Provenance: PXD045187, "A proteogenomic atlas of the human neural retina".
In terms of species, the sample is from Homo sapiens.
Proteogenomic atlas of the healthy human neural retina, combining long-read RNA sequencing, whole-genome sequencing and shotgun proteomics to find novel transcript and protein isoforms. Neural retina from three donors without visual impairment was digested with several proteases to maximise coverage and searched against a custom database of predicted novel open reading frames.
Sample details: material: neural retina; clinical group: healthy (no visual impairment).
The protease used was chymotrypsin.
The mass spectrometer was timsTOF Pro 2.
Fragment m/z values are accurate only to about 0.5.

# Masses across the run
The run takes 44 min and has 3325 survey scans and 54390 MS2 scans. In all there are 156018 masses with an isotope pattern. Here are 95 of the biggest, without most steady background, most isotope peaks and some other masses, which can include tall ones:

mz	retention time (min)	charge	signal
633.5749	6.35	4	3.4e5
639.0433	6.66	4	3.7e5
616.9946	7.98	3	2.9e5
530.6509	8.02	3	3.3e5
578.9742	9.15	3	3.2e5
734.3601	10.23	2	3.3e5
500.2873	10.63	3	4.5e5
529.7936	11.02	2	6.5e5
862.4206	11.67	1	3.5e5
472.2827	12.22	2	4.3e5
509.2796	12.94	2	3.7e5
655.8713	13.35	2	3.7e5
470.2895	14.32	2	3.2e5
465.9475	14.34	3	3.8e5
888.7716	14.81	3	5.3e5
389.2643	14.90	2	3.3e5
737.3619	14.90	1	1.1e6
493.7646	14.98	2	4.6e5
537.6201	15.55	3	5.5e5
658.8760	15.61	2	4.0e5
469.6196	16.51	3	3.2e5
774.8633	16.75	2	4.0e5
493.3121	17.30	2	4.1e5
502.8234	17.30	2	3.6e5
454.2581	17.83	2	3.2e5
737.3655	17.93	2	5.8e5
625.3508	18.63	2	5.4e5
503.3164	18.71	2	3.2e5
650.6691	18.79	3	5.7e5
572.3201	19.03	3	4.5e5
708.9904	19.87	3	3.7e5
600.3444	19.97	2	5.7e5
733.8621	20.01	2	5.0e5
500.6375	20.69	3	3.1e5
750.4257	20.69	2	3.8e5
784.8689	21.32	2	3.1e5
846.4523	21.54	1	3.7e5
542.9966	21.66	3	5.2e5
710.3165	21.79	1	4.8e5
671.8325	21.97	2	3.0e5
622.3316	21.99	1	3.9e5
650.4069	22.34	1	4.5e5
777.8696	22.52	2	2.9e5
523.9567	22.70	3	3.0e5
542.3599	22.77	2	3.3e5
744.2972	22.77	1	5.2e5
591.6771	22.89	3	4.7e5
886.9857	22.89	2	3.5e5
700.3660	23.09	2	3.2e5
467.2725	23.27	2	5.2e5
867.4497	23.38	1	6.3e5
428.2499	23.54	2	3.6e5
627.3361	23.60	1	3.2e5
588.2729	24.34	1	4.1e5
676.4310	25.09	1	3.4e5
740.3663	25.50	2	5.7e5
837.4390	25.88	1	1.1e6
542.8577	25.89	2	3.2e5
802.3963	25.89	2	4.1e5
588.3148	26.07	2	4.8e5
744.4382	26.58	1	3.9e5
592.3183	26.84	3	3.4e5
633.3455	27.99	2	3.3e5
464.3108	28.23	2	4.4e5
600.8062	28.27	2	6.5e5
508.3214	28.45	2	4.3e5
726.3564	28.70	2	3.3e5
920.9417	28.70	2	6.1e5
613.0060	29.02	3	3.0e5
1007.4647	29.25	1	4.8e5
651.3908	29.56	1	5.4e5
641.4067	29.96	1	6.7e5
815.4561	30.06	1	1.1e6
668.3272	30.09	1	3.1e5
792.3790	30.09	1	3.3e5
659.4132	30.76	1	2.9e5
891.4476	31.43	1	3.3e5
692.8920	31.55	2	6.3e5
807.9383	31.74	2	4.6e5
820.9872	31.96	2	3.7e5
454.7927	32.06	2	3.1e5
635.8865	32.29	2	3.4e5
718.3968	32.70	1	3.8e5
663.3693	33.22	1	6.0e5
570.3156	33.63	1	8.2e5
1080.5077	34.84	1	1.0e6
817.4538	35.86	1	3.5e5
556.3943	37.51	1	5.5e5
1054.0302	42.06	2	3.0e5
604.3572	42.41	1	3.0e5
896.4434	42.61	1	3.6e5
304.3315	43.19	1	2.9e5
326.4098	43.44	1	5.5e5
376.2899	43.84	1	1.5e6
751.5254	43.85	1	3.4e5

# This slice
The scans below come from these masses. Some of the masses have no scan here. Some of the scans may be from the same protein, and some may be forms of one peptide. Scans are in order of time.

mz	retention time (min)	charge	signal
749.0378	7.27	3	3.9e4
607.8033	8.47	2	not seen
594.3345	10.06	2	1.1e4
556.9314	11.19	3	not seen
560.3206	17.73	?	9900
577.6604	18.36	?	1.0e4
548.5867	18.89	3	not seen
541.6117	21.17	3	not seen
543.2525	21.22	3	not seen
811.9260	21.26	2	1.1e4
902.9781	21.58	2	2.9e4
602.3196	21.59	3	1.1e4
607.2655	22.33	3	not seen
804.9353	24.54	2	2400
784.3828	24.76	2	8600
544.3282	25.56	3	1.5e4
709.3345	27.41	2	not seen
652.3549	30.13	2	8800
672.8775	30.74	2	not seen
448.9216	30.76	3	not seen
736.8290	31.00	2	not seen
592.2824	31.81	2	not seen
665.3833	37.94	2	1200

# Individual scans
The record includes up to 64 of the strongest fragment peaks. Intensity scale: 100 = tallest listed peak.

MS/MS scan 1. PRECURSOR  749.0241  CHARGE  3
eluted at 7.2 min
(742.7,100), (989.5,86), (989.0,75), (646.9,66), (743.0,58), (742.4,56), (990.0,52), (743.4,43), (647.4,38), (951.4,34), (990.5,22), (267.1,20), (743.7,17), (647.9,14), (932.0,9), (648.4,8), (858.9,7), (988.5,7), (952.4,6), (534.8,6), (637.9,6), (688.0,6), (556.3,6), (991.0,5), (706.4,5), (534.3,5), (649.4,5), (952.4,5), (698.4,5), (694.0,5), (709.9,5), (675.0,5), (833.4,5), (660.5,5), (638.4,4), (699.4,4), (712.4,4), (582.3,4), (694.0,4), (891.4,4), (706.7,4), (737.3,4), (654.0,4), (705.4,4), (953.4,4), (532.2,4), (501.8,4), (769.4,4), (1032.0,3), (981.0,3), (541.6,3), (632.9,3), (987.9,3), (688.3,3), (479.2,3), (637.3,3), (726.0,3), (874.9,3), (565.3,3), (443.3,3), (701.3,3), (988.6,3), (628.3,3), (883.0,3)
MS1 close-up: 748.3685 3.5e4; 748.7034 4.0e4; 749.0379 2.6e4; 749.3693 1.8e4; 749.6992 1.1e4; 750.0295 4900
Annotation: nothing assigned
Suggested sequence: unassigned

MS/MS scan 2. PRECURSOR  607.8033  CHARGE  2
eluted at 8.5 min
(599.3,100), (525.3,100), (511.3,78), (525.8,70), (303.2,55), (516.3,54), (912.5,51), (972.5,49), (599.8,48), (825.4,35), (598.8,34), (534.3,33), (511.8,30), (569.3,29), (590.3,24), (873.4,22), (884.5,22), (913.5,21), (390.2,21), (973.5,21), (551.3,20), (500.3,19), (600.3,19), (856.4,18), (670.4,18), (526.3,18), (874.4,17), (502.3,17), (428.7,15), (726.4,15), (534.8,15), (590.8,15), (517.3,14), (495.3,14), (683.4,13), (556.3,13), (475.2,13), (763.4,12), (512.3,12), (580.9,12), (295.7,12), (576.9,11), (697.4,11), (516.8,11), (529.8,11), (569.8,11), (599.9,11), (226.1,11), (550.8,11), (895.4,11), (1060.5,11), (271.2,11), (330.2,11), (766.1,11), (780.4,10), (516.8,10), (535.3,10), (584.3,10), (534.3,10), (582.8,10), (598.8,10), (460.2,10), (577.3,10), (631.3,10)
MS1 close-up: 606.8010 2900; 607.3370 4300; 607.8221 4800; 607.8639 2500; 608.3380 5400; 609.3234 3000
Annotation:
mz,ion
525.3,b9^2+
303.2,y2
912.5,b8
972.5,y8
825.4,b7
598.8,p-18^2+
569.3,b5
873.4,y7
913.5,b8 isotope
390.2,y3
973.5,y8 isotope
551.3,b5-18
500.3,y4-18
856.4,y7-17
697.4,b6
226.1,b2-17
550.8,y9^2+
895.4,b8-17
Suggested sequence: NQVARQQSHF
Estimated confidence: 0.99
Could also be: none in contention

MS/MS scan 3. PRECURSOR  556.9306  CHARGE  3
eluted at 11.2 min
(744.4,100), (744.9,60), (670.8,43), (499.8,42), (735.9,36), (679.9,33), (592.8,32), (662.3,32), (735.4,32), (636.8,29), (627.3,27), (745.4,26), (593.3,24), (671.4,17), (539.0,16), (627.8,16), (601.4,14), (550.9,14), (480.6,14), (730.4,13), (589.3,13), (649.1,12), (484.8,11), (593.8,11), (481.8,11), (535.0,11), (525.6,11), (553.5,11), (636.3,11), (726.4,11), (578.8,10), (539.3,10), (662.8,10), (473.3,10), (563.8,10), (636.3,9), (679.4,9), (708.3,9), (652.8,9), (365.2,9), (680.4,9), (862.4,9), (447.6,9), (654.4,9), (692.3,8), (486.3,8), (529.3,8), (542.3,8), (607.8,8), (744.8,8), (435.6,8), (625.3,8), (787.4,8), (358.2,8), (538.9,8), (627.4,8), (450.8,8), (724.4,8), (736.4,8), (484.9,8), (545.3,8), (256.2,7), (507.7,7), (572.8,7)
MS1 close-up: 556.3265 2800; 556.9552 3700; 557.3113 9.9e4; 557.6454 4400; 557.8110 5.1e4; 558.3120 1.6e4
Annotation:
mz,ion
744.4,b15^2+
670.8,y6 or b14-18^2+
499.8,b10^2+
679.9,b14^2+
592.8,b12^2+
735.4,b15-18^2+
550.9,p-18^3+
636.3,b13^2+
627.4,b13-18^2+
484.9,y4
Suggested sequence: SKRQTSGGPVDASSEY
Estimated confidence: 0.99
Could also be: none in contention

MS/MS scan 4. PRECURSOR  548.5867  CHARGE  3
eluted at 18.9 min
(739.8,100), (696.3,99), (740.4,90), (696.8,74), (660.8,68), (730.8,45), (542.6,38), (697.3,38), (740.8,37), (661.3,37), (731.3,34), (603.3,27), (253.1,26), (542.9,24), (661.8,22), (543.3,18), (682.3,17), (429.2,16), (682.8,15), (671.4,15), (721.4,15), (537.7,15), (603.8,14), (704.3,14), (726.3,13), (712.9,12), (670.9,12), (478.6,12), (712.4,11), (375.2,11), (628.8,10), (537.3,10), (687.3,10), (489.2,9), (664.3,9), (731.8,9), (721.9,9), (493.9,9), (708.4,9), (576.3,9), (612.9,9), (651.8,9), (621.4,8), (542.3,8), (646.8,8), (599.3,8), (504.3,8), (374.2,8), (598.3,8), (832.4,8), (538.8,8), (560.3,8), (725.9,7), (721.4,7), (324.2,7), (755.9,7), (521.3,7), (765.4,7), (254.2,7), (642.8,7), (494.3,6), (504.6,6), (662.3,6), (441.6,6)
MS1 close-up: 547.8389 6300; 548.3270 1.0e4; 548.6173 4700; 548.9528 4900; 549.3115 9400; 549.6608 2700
Annotation:
mz,ion
739.8,b13^2+
696.3,b12^2+
660.8,b11^2+
730.8,b13-18^2+
542.6,p-18^3+
603.3,b10^2+
253.1,y2
429.2,b4
704.3,b6
687.3,b6-17 or b12-18^2+
576.3,b5
832.4,b7
324.2,y3
Suggested sequence: SRGQM(+15.99)QKPFEDASF
Estimated confidence: 0.99
Could also be: none in contention

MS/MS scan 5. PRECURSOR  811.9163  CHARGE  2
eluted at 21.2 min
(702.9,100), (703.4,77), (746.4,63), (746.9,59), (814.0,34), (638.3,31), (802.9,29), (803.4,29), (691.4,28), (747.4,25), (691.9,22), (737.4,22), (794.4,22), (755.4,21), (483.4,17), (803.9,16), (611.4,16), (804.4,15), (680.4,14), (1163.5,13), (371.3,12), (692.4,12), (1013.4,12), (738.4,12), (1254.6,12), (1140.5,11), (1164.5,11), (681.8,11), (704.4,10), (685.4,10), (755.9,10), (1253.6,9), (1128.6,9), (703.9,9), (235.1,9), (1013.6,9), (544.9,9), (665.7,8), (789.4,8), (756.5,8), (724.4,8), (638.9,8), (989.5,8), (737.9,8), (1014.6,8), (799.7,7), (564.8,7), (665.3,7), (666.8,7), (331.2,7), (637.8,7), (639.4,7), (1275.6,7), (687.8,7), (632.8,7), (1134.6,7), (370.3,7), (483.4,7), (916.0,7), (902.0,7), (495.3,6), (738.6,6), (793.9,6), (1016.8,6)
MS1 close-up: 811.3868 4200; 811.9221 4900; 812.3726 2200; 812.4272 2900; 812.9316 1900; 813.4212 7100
Annotation:
mz,ion
702.9,b12^2+
746.4,b13^2+ or y13-18^2+
638.3,b11^2+
802.9,p-18^2+
691.4,y12^2+
737.4,b7-18
755.4,b7 or y13^2+
483.4,b4
611.4,b5
680.4,b6-18
1013.4,b9
1140.5,y10
1253.6,y11
1128.6,b10
564.8,b10^2+
331.2,y3-17
1275.6,b11
370.3,b3
495.3,y4
Suggested sequence: IQKIKSGEEDFESL
Estimated confidence: 0.99
Could also be: none in contention

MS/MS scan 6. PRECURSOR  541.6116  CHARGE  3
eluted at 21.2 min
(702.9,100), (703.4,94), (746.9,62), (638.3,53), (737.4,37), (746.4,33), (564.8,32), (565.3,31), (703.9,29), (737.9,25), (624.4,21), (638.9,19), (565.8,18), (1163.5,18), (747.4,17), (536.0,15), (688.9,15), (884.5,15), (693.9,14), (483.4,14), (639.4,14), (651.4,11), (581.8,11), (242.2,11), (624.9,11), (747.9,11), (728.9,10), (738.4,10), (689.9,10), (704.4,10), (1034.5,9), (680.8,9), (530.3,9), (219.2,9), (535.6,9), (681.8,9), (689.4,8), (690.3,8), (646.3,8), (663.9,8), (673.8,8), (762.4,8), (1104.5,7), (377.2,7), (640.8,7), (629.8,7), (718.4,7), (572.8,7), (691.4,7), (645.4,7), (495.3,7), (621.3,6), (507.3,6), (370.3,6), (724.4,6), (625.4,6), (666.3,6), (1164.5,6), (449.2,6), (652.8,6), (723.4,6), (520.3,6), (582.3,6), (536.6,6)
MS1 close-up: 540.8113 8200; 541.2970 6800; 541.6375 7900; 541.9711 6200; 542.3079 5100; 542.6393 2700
The same neutral mass as scan 5, in a different charge state and at about the same time. Shared peaks include that scan's b3, b4, b10^2+, b11^2+, b12^2+ and y4.
Annotation:
mz,ion
702.9,b12^2+
638.3,b11^2+
737.4,b13-18^2+ or b7-18
746.4,b13^2+
564.8,b10^2+
536.0,p-18^3+
884.5,b8
693.9,b12-18^2+
483.4,b4
242.2,b2
219.2,y2
495.3,y4
507.3,b9^2+
370.3,b3
Suggested sequence: IQKIKSGEEDFESL
Estimated confidence: 0.99
Could also be: none in contention

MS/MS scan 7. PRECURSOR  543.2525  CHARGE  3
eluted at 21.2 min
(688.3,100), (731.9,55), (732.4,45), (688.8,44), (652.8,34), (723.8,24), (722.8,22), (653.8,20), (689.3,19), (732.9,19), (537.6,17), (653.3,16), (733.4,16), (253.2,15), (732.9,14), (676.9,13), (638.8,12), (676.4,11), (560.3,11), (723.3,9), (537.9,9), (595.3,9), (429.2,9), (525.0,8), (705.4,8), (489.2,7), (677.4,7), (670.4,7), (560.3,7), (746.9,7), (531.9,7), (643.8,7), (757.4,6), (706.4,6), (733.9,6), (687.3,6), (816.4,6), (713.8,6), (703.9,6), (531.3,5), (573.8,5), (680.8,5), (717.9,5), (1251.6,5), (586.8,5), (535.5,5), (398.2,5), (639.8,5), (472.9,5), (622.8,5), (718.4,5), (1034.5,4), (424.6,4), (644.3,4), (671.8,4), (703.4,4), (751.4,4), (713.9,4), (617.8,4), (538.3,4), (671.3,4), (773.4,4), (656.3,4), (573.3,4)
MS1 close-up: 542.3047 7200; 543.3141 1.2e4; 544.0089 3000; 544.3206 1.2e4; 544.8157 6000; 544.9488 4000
Relative to scan 4, the neutral mass is about 16.00 Da lighter. Recurring here: scan 4's b4 and y2. Moved by the same mass, divided by the ion's charge: scan 4's b5 to 560.3, b7 to 816.4, b10^2+ to 595.3, b11^2+ to 652.8, b13^2+ to 731.9.
Annotation:
mz,ion
688.3,b6 or b12^2+
731.9,b13^2+
652.8,b11^2+
722.8,b13-18^2+
537.6,p-18^3+
253.2,y2
560.3,b5
595.3,b10^2+
429.2,b4
670.4,b6-18
816.4,b7
Suggested sequence: SRGQMQKPFEDASF
Estimated confidence: 0.99
Could also be: none in contention

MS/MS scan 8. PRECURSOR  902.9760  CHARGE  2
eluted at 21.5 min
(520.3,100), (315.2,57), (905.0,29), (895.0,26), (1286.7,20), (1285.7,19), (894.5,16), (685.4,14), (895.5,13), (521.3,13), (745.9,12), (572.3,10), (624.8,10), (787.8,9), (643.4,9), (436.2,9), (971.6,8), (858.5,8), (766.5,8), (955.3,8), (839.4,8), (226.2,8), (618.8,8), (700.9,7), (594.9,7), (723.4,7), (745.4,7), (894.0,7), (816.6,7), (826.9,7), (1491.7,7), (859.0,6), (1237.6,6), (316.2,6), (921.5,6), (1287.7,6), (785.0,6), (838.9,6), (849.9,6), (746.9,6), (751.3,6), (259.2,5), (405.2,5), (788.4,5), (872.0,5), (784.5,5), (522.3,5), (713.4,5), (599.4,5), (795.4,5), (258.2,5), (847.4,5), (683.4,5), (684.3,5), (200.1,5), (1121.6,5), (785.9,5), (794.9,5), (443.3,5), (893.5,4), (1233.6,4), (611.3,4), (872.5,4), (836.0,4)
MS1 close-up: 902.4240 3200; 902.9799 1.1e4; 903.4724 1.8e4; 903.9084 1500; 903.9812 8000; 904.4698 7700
Annotation:
mz,ion
520.3,b4
315.2,y3
1285.7,y11
685.4,y6
521.3,b4 isotope
745.9,b12^2+
572.3,y5
643.4,y11^2+
858.5,b14^2+
766.5,y7-18
700.9,y12^2+
594.9,y10^2+
745.4,b6
894.0,p-18^2+
838.9,y14^2+
259.2,b2-17
405.2,b3
784.5,y7
599.4,b5-18
258.2,b2-18
200.1,y2-18
443.3,y4
1233.6,b10
Suggested sequence: KFEDPKFEVIEKPQA
Estimated confidence: 0.99
Could also be: none in contention

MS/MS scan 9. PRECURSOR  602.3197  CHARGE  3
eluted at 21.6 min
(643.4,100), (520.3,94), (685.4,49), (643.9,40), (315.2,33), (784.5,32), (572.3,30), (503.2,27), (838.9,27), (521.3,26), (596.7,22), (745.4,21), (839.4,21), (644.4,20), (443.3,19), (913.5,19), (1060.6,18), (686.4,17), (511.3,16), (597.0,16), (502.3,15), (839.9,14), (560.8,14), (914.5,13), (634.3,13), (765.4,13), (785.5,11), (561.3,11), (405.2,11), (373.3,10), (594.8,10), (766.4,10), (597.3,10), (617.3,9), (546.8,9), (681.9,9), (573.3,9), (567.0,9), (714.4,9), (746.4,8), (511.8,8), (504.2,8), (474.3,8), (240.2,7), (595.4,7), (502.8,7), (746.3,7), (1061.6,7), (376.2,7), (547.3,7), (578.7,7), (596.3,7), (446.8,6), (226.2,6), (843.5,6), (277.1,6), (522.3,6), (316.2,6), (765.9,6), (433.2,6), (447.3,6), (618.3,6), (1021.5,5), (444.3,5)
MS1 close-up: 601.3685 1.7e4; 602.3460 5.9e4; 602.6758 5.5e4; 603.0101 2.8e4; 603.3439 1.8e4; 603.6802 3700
Same neutral mass as scan 8, at another charge and at about the same time. Shared peaks include that scan's y3, y4, y5, y6, y7, y10^2+, y11^2+ and y14^2+.
Annotation:
mz,ion
643.4,y11^2+
520.3,b4
685.4,y6
315.2,y3
784.5,y7
572.3,y5
503.2,b4-17
838.9,y14^2+
521.3,b4 isotope
596.7,p-18^3+
745.4,b6
443.3,y4
913.5,y8
1060.6,y9
686.4,y6 isotope
511.3,b8^2+
502.3,b4-18 or b8-18^2+
560.8,b9^2+
914.5,y8 isotope
634.3,y11-18^2+
765.4,y13^2+
785.5,y7 isotope
405.2,b3
373.3,b6^2+
594.8,y10^2+
617.3,b5
681.9,b11^2+
573.3,y5 isotope
504.2,b4-17 isotope
746.3,b6 isotope
1061.6,y9 isotope
446.8,b7^2+
1021.5,b8
444.3,y4 isotope
Suggested sequence: KFEDPKFEVIEKPQA
Estimated confidence: 0.99
Could also be: none in contention

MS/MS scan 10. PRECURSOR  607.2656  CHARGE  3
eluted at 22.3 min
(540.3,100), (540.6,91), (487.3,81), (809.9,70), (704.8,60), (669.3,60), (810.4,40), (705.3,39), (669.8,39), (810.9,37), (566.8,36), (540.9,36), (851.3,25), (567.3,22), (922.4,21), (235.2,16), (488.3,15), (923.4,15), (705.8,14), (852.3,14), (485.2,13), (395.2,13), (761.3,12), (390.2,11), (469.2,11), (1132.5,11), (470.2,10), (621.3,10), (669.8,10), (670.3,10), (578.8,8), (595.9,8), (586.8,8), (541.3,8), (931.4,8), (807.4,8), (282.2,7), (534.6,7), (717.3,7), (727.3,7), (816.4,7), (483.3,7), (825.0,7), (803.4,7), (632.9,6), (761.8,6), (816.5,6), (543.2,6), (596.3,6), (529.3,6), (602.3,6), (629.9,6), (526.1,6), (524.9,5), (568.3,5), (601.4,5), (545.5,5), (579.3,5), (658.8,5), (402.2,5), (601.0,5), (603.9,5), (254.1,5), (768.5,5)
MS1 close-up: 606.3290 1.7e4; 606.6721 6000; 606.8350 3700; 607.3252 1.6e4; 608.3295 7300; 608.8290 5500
Annotation:
mz,ion
540.3,y15^3+
487.3,y4
809.9,y15^2+
704.8,y13^2+
669.3,y12^2+
235.2,y2-18
488.3,y4 isotope
395.2,b4-17
761.3,y14^2+
390.2,y3
469.2,y4-18
931.4,y8
717.3,y6
816.4,y7
483.3,b5
602.3,y5
Suggested sequence: SNPLAPDGHDVDDPHSF
Estimated confidence: 0.99
Could also be: none in contention

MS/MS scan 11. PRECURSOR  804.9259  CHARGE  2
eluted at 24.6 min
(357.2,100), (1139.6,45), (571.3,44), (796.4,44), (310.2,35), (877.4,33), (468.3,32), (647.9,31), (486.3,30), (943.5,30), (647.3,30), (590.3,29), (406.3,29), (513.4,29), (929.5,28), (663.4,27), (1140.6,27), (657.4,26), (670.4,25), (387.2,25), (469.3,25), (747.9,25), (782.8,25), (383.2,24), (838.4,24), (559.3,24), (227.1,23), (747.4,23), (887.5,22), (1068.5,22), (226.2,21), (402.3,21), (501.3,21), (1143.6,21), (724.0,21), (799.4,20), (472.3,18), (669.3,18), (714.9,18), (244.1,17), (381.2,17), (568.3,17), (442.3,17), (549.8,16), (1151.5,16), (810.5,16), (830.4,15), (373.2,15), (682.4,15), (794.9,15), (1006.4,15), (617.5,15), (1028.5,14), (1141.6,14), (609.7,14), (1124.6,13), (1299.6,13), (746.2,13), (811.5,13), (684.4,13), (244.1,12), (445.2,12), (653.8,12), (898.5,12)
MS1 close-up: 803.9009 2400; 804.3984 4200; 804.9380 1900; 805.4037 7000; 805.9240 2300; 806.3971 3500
Annotation:
mz,ion
357.2,b3
1139.6,y10
571.3,b10^2+
310.2,y2
468.3,y4
513.4,a5
1140.6,y10 isotope
670.4,b6
227.1,b2-17
747.4,y13^2+
1068.5,y9
226.2,b2-18
799.4,b7
244.1,b2
381.2,y3
442.3,a4
810.5,y7
682.4,y6
1028.5,b9
1124.6,b10-17
1299.6,b12
Suggested sequence: DQLLAEEKTISAKY
Estimated confidence: 0.99
Could also be: none in contention

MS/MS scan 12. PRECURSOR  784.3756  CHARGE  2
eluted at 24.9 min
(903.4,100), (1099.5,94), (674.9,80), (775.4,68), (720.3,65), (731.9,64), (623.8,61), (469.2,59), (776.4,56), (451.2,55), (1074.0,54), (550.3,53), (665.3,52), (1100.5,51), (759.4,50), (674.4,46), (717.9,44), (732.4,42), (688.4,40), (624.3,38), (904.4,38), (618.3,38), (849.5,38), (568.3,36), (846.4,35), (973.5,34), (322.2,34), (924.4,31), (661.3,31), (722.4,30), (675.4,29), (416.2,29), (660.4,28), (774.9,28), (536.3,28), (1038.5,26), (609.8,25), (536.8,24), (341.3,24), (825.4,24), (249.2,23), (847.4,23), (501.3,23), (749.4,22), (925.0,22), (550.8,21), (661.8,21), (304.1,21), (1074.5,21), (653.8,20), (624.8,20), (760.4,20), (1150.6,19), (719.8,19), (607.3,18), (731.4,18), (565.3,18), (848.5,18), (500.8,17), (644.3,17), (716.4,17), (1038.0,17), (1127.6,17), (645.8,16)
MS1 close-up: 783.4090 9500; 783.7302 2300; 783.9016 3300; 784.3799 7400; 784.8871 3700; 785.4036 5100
Annotation:
mz,ion
903.4,b9
1099.5,b11
775.4,p-18^2+
731.9,b14^2+
623.8,b12^2+
469.2,y4
550.3,b11^2+ or y5-18
665.3,y6
1100.5,b11 isotope
759.4,b7
674.4,b13^2+
904.4,b9 isotope
568.3,y5
846.4,b8
322.2,y3
722.4,y7
341.3,b3
847.4,b8 isotope
304.1,y3-18
760.4,b7 isotope
731.4,a7
500.8,b10^2+
Suggested sequence: ALRTGEMSGPVFTDS
Estimated confidence: 0.99
Could also be: none in contention

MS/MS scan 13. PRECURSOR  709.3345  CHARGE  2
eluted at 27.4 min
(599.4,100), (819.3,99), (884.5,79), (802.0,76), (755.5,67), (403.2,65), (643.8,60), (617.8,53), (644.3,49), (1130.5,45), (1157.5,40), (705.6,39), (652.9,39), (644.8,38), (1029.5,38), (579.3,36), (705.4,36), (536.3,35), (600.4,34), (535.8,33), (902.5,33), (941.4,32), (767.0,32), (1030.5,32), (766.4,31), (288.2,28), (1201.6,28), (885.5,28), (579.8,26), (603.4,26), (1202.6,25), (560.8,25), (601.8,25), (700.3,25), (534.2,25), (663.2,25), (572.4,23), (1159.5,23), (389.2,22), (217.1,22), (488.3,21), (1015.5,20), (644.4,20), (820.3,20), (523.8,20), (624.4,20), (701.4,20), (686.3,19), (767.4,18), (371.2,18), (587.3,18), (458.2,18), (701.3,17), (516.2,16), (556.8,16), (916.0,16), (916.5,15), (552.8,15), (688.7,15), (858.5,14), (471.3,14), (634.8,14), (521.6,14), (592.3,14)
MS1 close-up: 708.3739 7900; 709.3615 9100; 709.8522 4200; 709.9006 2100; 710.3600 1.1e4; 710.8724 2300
Annotation:
mz,ion
599.4,y5
819.3,b7
884.5,y7
755.5,y6
403.2,b4
643.8,b11^2+
1130.5,y9
1157.5,b10
1029.5,b9
579.3,b10^2+
600.4,y5 isotope
1030.5,b9 isotope
288.2,b3
1201.6,y10
885.5,y7 isotope
1202.6,y10 isotope
700.3,p-18^2+
534.2,b5
663.2,b6
389.2,y3
217.1,b2
1015.5,y8
820.3,b7 isotope
371.2,y3-18
516.2,b5-18
916.5,b8
Suggested sequence: SEADMERPLQEL
Estimated confidence: 0.99
Could also be: none in contention

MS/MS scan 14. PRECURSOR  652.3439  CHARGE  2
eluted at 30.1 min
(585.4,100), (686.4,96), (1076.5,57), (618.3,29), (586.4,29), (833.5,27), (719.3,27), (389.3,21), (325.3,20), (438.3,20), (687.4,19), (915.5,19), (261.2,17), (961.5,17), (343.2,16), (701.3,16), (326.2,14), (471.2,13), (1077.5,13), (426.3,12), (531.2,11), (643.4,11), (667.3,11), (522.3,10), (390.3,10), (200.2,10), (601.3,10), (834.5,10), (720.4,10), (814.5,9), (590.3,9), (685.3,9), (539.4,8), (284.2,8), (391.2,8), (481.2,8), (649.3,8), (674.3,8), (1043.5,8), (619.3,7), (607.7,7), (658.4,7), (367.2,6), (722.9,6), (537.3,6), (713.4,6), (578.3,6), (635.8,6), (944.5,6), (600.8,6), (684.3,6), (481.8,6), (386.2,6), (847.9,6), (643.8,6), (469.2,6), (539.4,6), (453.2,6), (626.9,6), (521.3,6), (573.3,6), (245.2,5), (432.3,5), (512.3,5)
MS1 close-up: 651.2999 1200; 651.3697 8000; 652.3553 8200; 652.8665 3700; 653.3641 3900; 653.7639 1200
Annotation:
mz,ion
585.4,y5
686.4,y6
1076.5,y9
618.3,b5
586.4,y5 isotope
833.5,y7
719.3,b6
389.3,y3
325.3,b3-18
687.4,y6 isotope
915.5,b8
261.2,y2
961.5,y8
343.2,b3
701.3,b6-18
471.2,b4
1077.5,y9 isotope
643.4,p-18^2+
522.3,b9^2+
200.2,a2
601.3,b5-17
834.5,y7 isotope
720.4,b6 isotope
590.3,a5
481.2,y8^2+
1043.5,b9
619.3,b5 isotope
944.5,y8-17
453.2,b4-18
Suggested sequence: NLDQFTPVKIE
Estimated confidence: 0.99
Could also be: none in contention

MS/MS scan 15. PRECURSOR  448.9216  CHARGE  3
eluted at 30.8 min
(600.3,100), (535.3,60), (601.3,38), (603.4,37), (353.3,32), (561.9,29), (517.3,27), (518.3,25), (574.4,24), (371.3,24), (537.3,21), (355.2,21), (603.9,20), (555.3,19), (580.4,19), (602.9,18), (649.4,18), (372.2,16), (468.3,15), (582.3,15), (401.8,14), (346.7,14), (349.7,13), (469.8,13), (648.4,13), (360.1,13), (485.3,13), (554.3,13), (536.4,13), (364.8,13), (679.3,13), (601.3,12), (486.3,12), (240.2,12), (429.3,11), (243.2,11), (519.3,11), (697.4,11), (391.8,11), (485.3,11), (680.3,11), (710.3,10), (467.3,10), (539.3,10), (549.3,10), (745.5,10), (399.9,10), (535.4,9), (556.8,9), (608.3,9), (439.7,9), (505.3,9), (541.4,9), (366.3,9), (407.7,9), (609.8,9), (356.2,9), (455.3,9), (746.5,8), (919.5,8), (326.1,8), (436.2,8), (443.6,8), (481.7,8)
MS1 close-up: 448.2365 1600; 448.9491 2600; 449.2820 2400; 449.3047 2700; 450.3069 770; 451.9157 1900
Annotation:
mz,ion
600.3,b5
535.3,y4
601.3,b5 isotope
517.3,y4-18
355.2,b3-17
468.3,b4-17
469.8,b8^2+
648.4,y5
485.3,b4
243.2,b2 or b4^2+
697.4,b6
745.5,y6
Suggested sequence: NKELDPIQKLF
Estimated confidence: 0.99
Could also be: none in contention

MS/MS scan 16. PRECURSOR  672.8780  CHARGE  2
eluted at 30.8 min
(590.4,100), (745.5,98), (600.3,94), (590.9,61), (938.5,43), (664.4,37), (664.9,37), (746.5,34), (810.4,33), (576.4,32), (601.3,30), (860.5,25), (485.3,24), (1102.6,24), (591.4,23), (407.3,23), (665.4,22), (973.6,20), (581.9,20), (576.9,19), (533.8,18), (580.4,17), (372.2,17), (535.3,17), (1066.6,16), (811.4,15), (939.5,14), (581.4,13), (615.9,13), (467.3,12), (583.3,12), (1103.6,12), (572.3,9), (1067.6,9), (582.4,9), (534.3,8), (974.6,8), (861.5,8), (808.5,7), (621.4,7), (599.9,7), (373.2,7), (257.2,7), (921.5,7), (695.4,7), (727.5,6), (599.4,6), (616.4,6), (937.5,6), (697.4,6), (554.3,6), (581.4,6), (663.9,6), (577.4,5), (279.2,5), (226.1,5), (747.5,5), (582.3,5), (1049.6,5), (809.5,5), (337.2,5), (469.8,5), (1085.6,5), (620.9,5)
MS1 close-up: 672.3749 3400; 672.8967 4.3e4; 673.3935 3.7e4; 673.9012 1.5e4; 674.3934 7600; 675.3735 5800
Same neutral mass as scan 15, at another charge and at about the same time. Recurring here: that scan's b4, b5, b6, b8^2+, y4 and y6.
Annotation:
mz,ion
590.4,b10^2+
745.5,y6
600.3,b5
938.5,b8
746.5,y6 isotope
810.4,b7
601.3,b5 isotope
860.5,y7
485.3,b4
1102.6,y9
407.3,y3
973.6,y8
533.8,b9^2+
372.2,b3
535.3,y4
1066.6,b9
811.4,b7 isotope
939.5,b8 isotope
615.9,y10^2+
467.3,b4-18
583.3,b5-17
1103.6,y9 isotope
572.3,a5
1067.6,b9 isotope
974.6,y8 isotope
861.5,y7 isotope
921.5,b8-17
727.5,y6-18
697.4,b6
663.9,p-18^2+
279.2,y2
226.1,b2-17
1049.6,b9-17
469.8,b8^2+
1085.6,y9-17
Suggested sequence: NKELDPIQKLF
Estimated confidence: 0.99
Could also be: none in contention

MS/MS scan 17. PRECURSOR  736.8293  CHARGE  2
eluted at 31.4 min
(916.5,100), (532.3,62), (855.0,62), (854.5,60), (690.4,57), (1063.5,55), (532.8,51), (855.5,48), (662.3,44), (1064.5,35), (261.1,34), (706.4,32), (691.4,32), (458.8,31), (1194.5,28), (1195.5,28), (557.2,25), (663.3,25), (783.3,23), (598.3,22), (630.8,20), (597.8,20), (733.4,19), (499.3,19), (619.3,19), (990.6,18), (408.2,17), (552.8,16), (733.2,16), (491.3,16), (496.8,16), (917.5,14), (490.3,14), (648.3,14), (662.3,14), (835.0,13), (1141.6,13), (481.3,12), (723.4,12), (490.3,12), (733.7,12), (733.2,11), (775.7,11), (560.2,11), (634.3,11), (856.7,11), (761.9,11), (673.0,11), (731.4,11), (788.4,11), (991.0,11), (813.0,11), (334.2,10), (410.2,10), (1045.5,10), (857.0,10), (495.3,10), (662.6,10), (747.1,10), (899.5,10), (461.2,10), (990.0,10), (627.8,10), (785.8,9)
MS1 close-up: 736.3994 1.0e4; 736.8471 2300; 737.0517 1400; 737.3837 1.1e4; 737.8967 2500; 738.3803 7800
Annotation: nothing assigned
Suggested sequence: none found

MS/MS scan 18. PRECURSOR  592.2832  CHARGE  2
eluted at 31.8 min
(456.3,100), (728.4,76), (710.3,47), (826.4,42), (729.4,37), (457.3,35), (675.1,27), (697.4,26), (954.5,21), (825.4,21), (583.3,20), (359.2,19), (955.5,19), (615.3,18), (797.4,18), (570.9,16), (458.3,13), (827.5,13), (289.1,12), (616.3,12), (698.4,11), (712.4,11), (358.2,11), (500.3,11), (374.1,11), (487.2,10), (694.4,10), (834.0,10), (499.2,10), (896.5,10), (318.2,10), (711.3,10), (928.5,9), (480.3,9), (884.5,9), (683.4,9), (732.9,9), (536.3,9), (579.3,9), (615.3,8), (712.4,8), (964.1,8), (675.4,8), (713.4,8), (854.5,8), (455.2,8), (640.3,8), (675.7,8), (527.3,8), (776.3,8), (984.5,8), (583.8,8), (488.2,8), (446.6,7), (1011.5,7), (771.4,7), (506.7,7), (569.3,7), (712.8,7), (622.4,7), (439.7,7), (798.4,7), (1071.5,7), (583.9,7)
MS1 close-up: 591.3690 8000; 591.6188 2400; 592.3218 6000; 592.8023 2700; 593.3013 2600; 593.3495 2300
Annotation:
mz,ion
456.3,y4
728.4,b6
710.3,b6-18
826.4,y7
729.4,b6 isotope
457.3,y4 isotope
697.4,y6
825.4,b7
583.3,p-18^2+
359.2,y3
955.5,y8
615.3,b5
797.4,a7
827.5,y7 isotope
698.4,y6 isotope
358.2,b3
487.2,b4
569.3,y5
Suggested sequence: (+42.01)-ADEEKLPPGW
Estimated confidence: 0.99
Could also be: none in contention

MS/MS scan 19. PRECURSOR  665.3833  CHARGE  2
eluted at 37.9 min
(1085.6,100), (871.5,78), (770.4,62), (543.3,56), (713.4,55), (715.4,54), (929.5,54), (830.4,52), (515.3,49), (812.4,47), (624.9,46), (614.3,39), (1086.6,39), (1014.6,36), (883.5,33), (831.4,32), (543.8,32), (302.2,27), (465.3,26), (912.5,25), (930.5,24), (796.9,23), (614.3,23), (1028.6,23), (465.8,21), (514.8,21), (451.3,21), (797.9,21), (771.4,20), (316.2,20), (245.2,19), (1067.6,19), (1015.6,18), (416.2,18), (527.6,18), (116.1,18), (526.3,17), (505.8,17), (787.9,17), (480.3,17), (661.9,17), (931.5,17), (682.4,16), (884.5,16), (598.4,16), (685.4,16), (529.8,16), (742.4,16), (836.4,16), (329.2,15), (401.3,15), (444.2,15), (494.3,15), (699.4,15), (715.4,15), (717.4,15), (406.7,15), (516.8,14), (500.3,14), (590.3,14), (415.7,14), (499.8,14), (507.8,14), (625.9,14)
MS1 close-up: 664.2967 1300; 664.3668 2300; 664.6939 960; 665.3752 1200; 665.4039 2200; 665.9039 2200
Annotation:
mz,ion
1085.6,b10
543.3,b10^2+
929.5,b8
830.4,b7
812.4,b7-18
1086.6,b10 isotope
831.4,b7 isotope
302.2,y3
930.5,b8 isotope
1028.6,b9
245.2,y2
1067.6,b10-18
527.6,y10^2+
401.3,y4
699.4,b6-18
717.4,b6
500.3,y5
Suggested sequence: LYHVM(+15.99)GLVVGIL
Estimated confidence: 0.75
Could also be: TITPSTTQVVGIL, probability 0.15
More than one peptide fits the precursor and some of the fragments.

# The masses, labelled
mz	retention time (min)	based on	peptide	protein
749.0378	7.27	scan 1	not assigned	-
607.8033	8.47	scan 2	NQVARQQSHF	PCBP1
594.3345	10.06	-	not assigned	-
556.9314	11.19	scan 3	SKRQTSGGPVDASSEY	ATP5PF
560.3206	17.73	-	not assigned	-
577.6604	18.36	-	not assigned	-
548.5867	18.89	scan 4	SRGQM(+15.99)QKPFEDASF	PIN1
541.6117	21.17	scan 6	IQKIKSGEEDFESL	PIN1
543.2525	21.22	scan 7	SRGQMQKPFEDASF	PIN1
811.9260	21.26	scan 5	IQKIKSGEEDFESL	PIN1
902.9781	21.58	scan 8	KFEDPKFEVIEKPQA	ATP5PF
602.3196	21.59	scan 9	KFEDPKFEVIEKPQA	ATP5PF
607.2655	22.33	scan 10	SNPLAPDGHDVDDPHSF	IK
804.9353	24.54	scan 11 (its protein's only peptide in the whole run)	DQLLAEEKTISAKY	MYH9 (rests on one peptide)
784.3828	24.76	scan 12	ALRTGEMSGPVFTDS	PIN1
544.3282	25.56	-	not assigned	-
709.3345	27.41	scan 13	SEADMERPLQEL	UBXN1
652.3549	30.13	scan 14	NLDQFTPVKIE	CAPZA2
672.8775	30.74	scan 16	NKELDPIQKLF	ATP5PF
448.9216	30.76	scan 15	NKELDPIQKLF	ATP5PF
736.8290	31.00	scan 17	not assigned	-
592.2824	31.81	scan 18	(+42.01)-ADEEKLPPGW	PIN1 (or a close relative)
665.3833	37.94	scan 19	LYHVM(+15.99)GLVVGIL (uncertain)	-

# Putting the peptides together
- Scans 3, 8, 9, 15 and 16: 3 peptides of ATP synthase peripheral stalk subunit F6, mitochondrial (ATP5PF, P18859). These scans cover residues 33-43, 52-67 and 94-108 of its 108 residues.
- Scans 4, 5, 6, 7, 12 and 18: 4 peptides of Peptidyl-prolyl cis-trans isomerase NIMA-interacting 1 (PIN1, Q13526). These scans cover residues 2-11, 93-106 and 126-154 of its 163 residues. 1 of the peptides could also come from a close relative.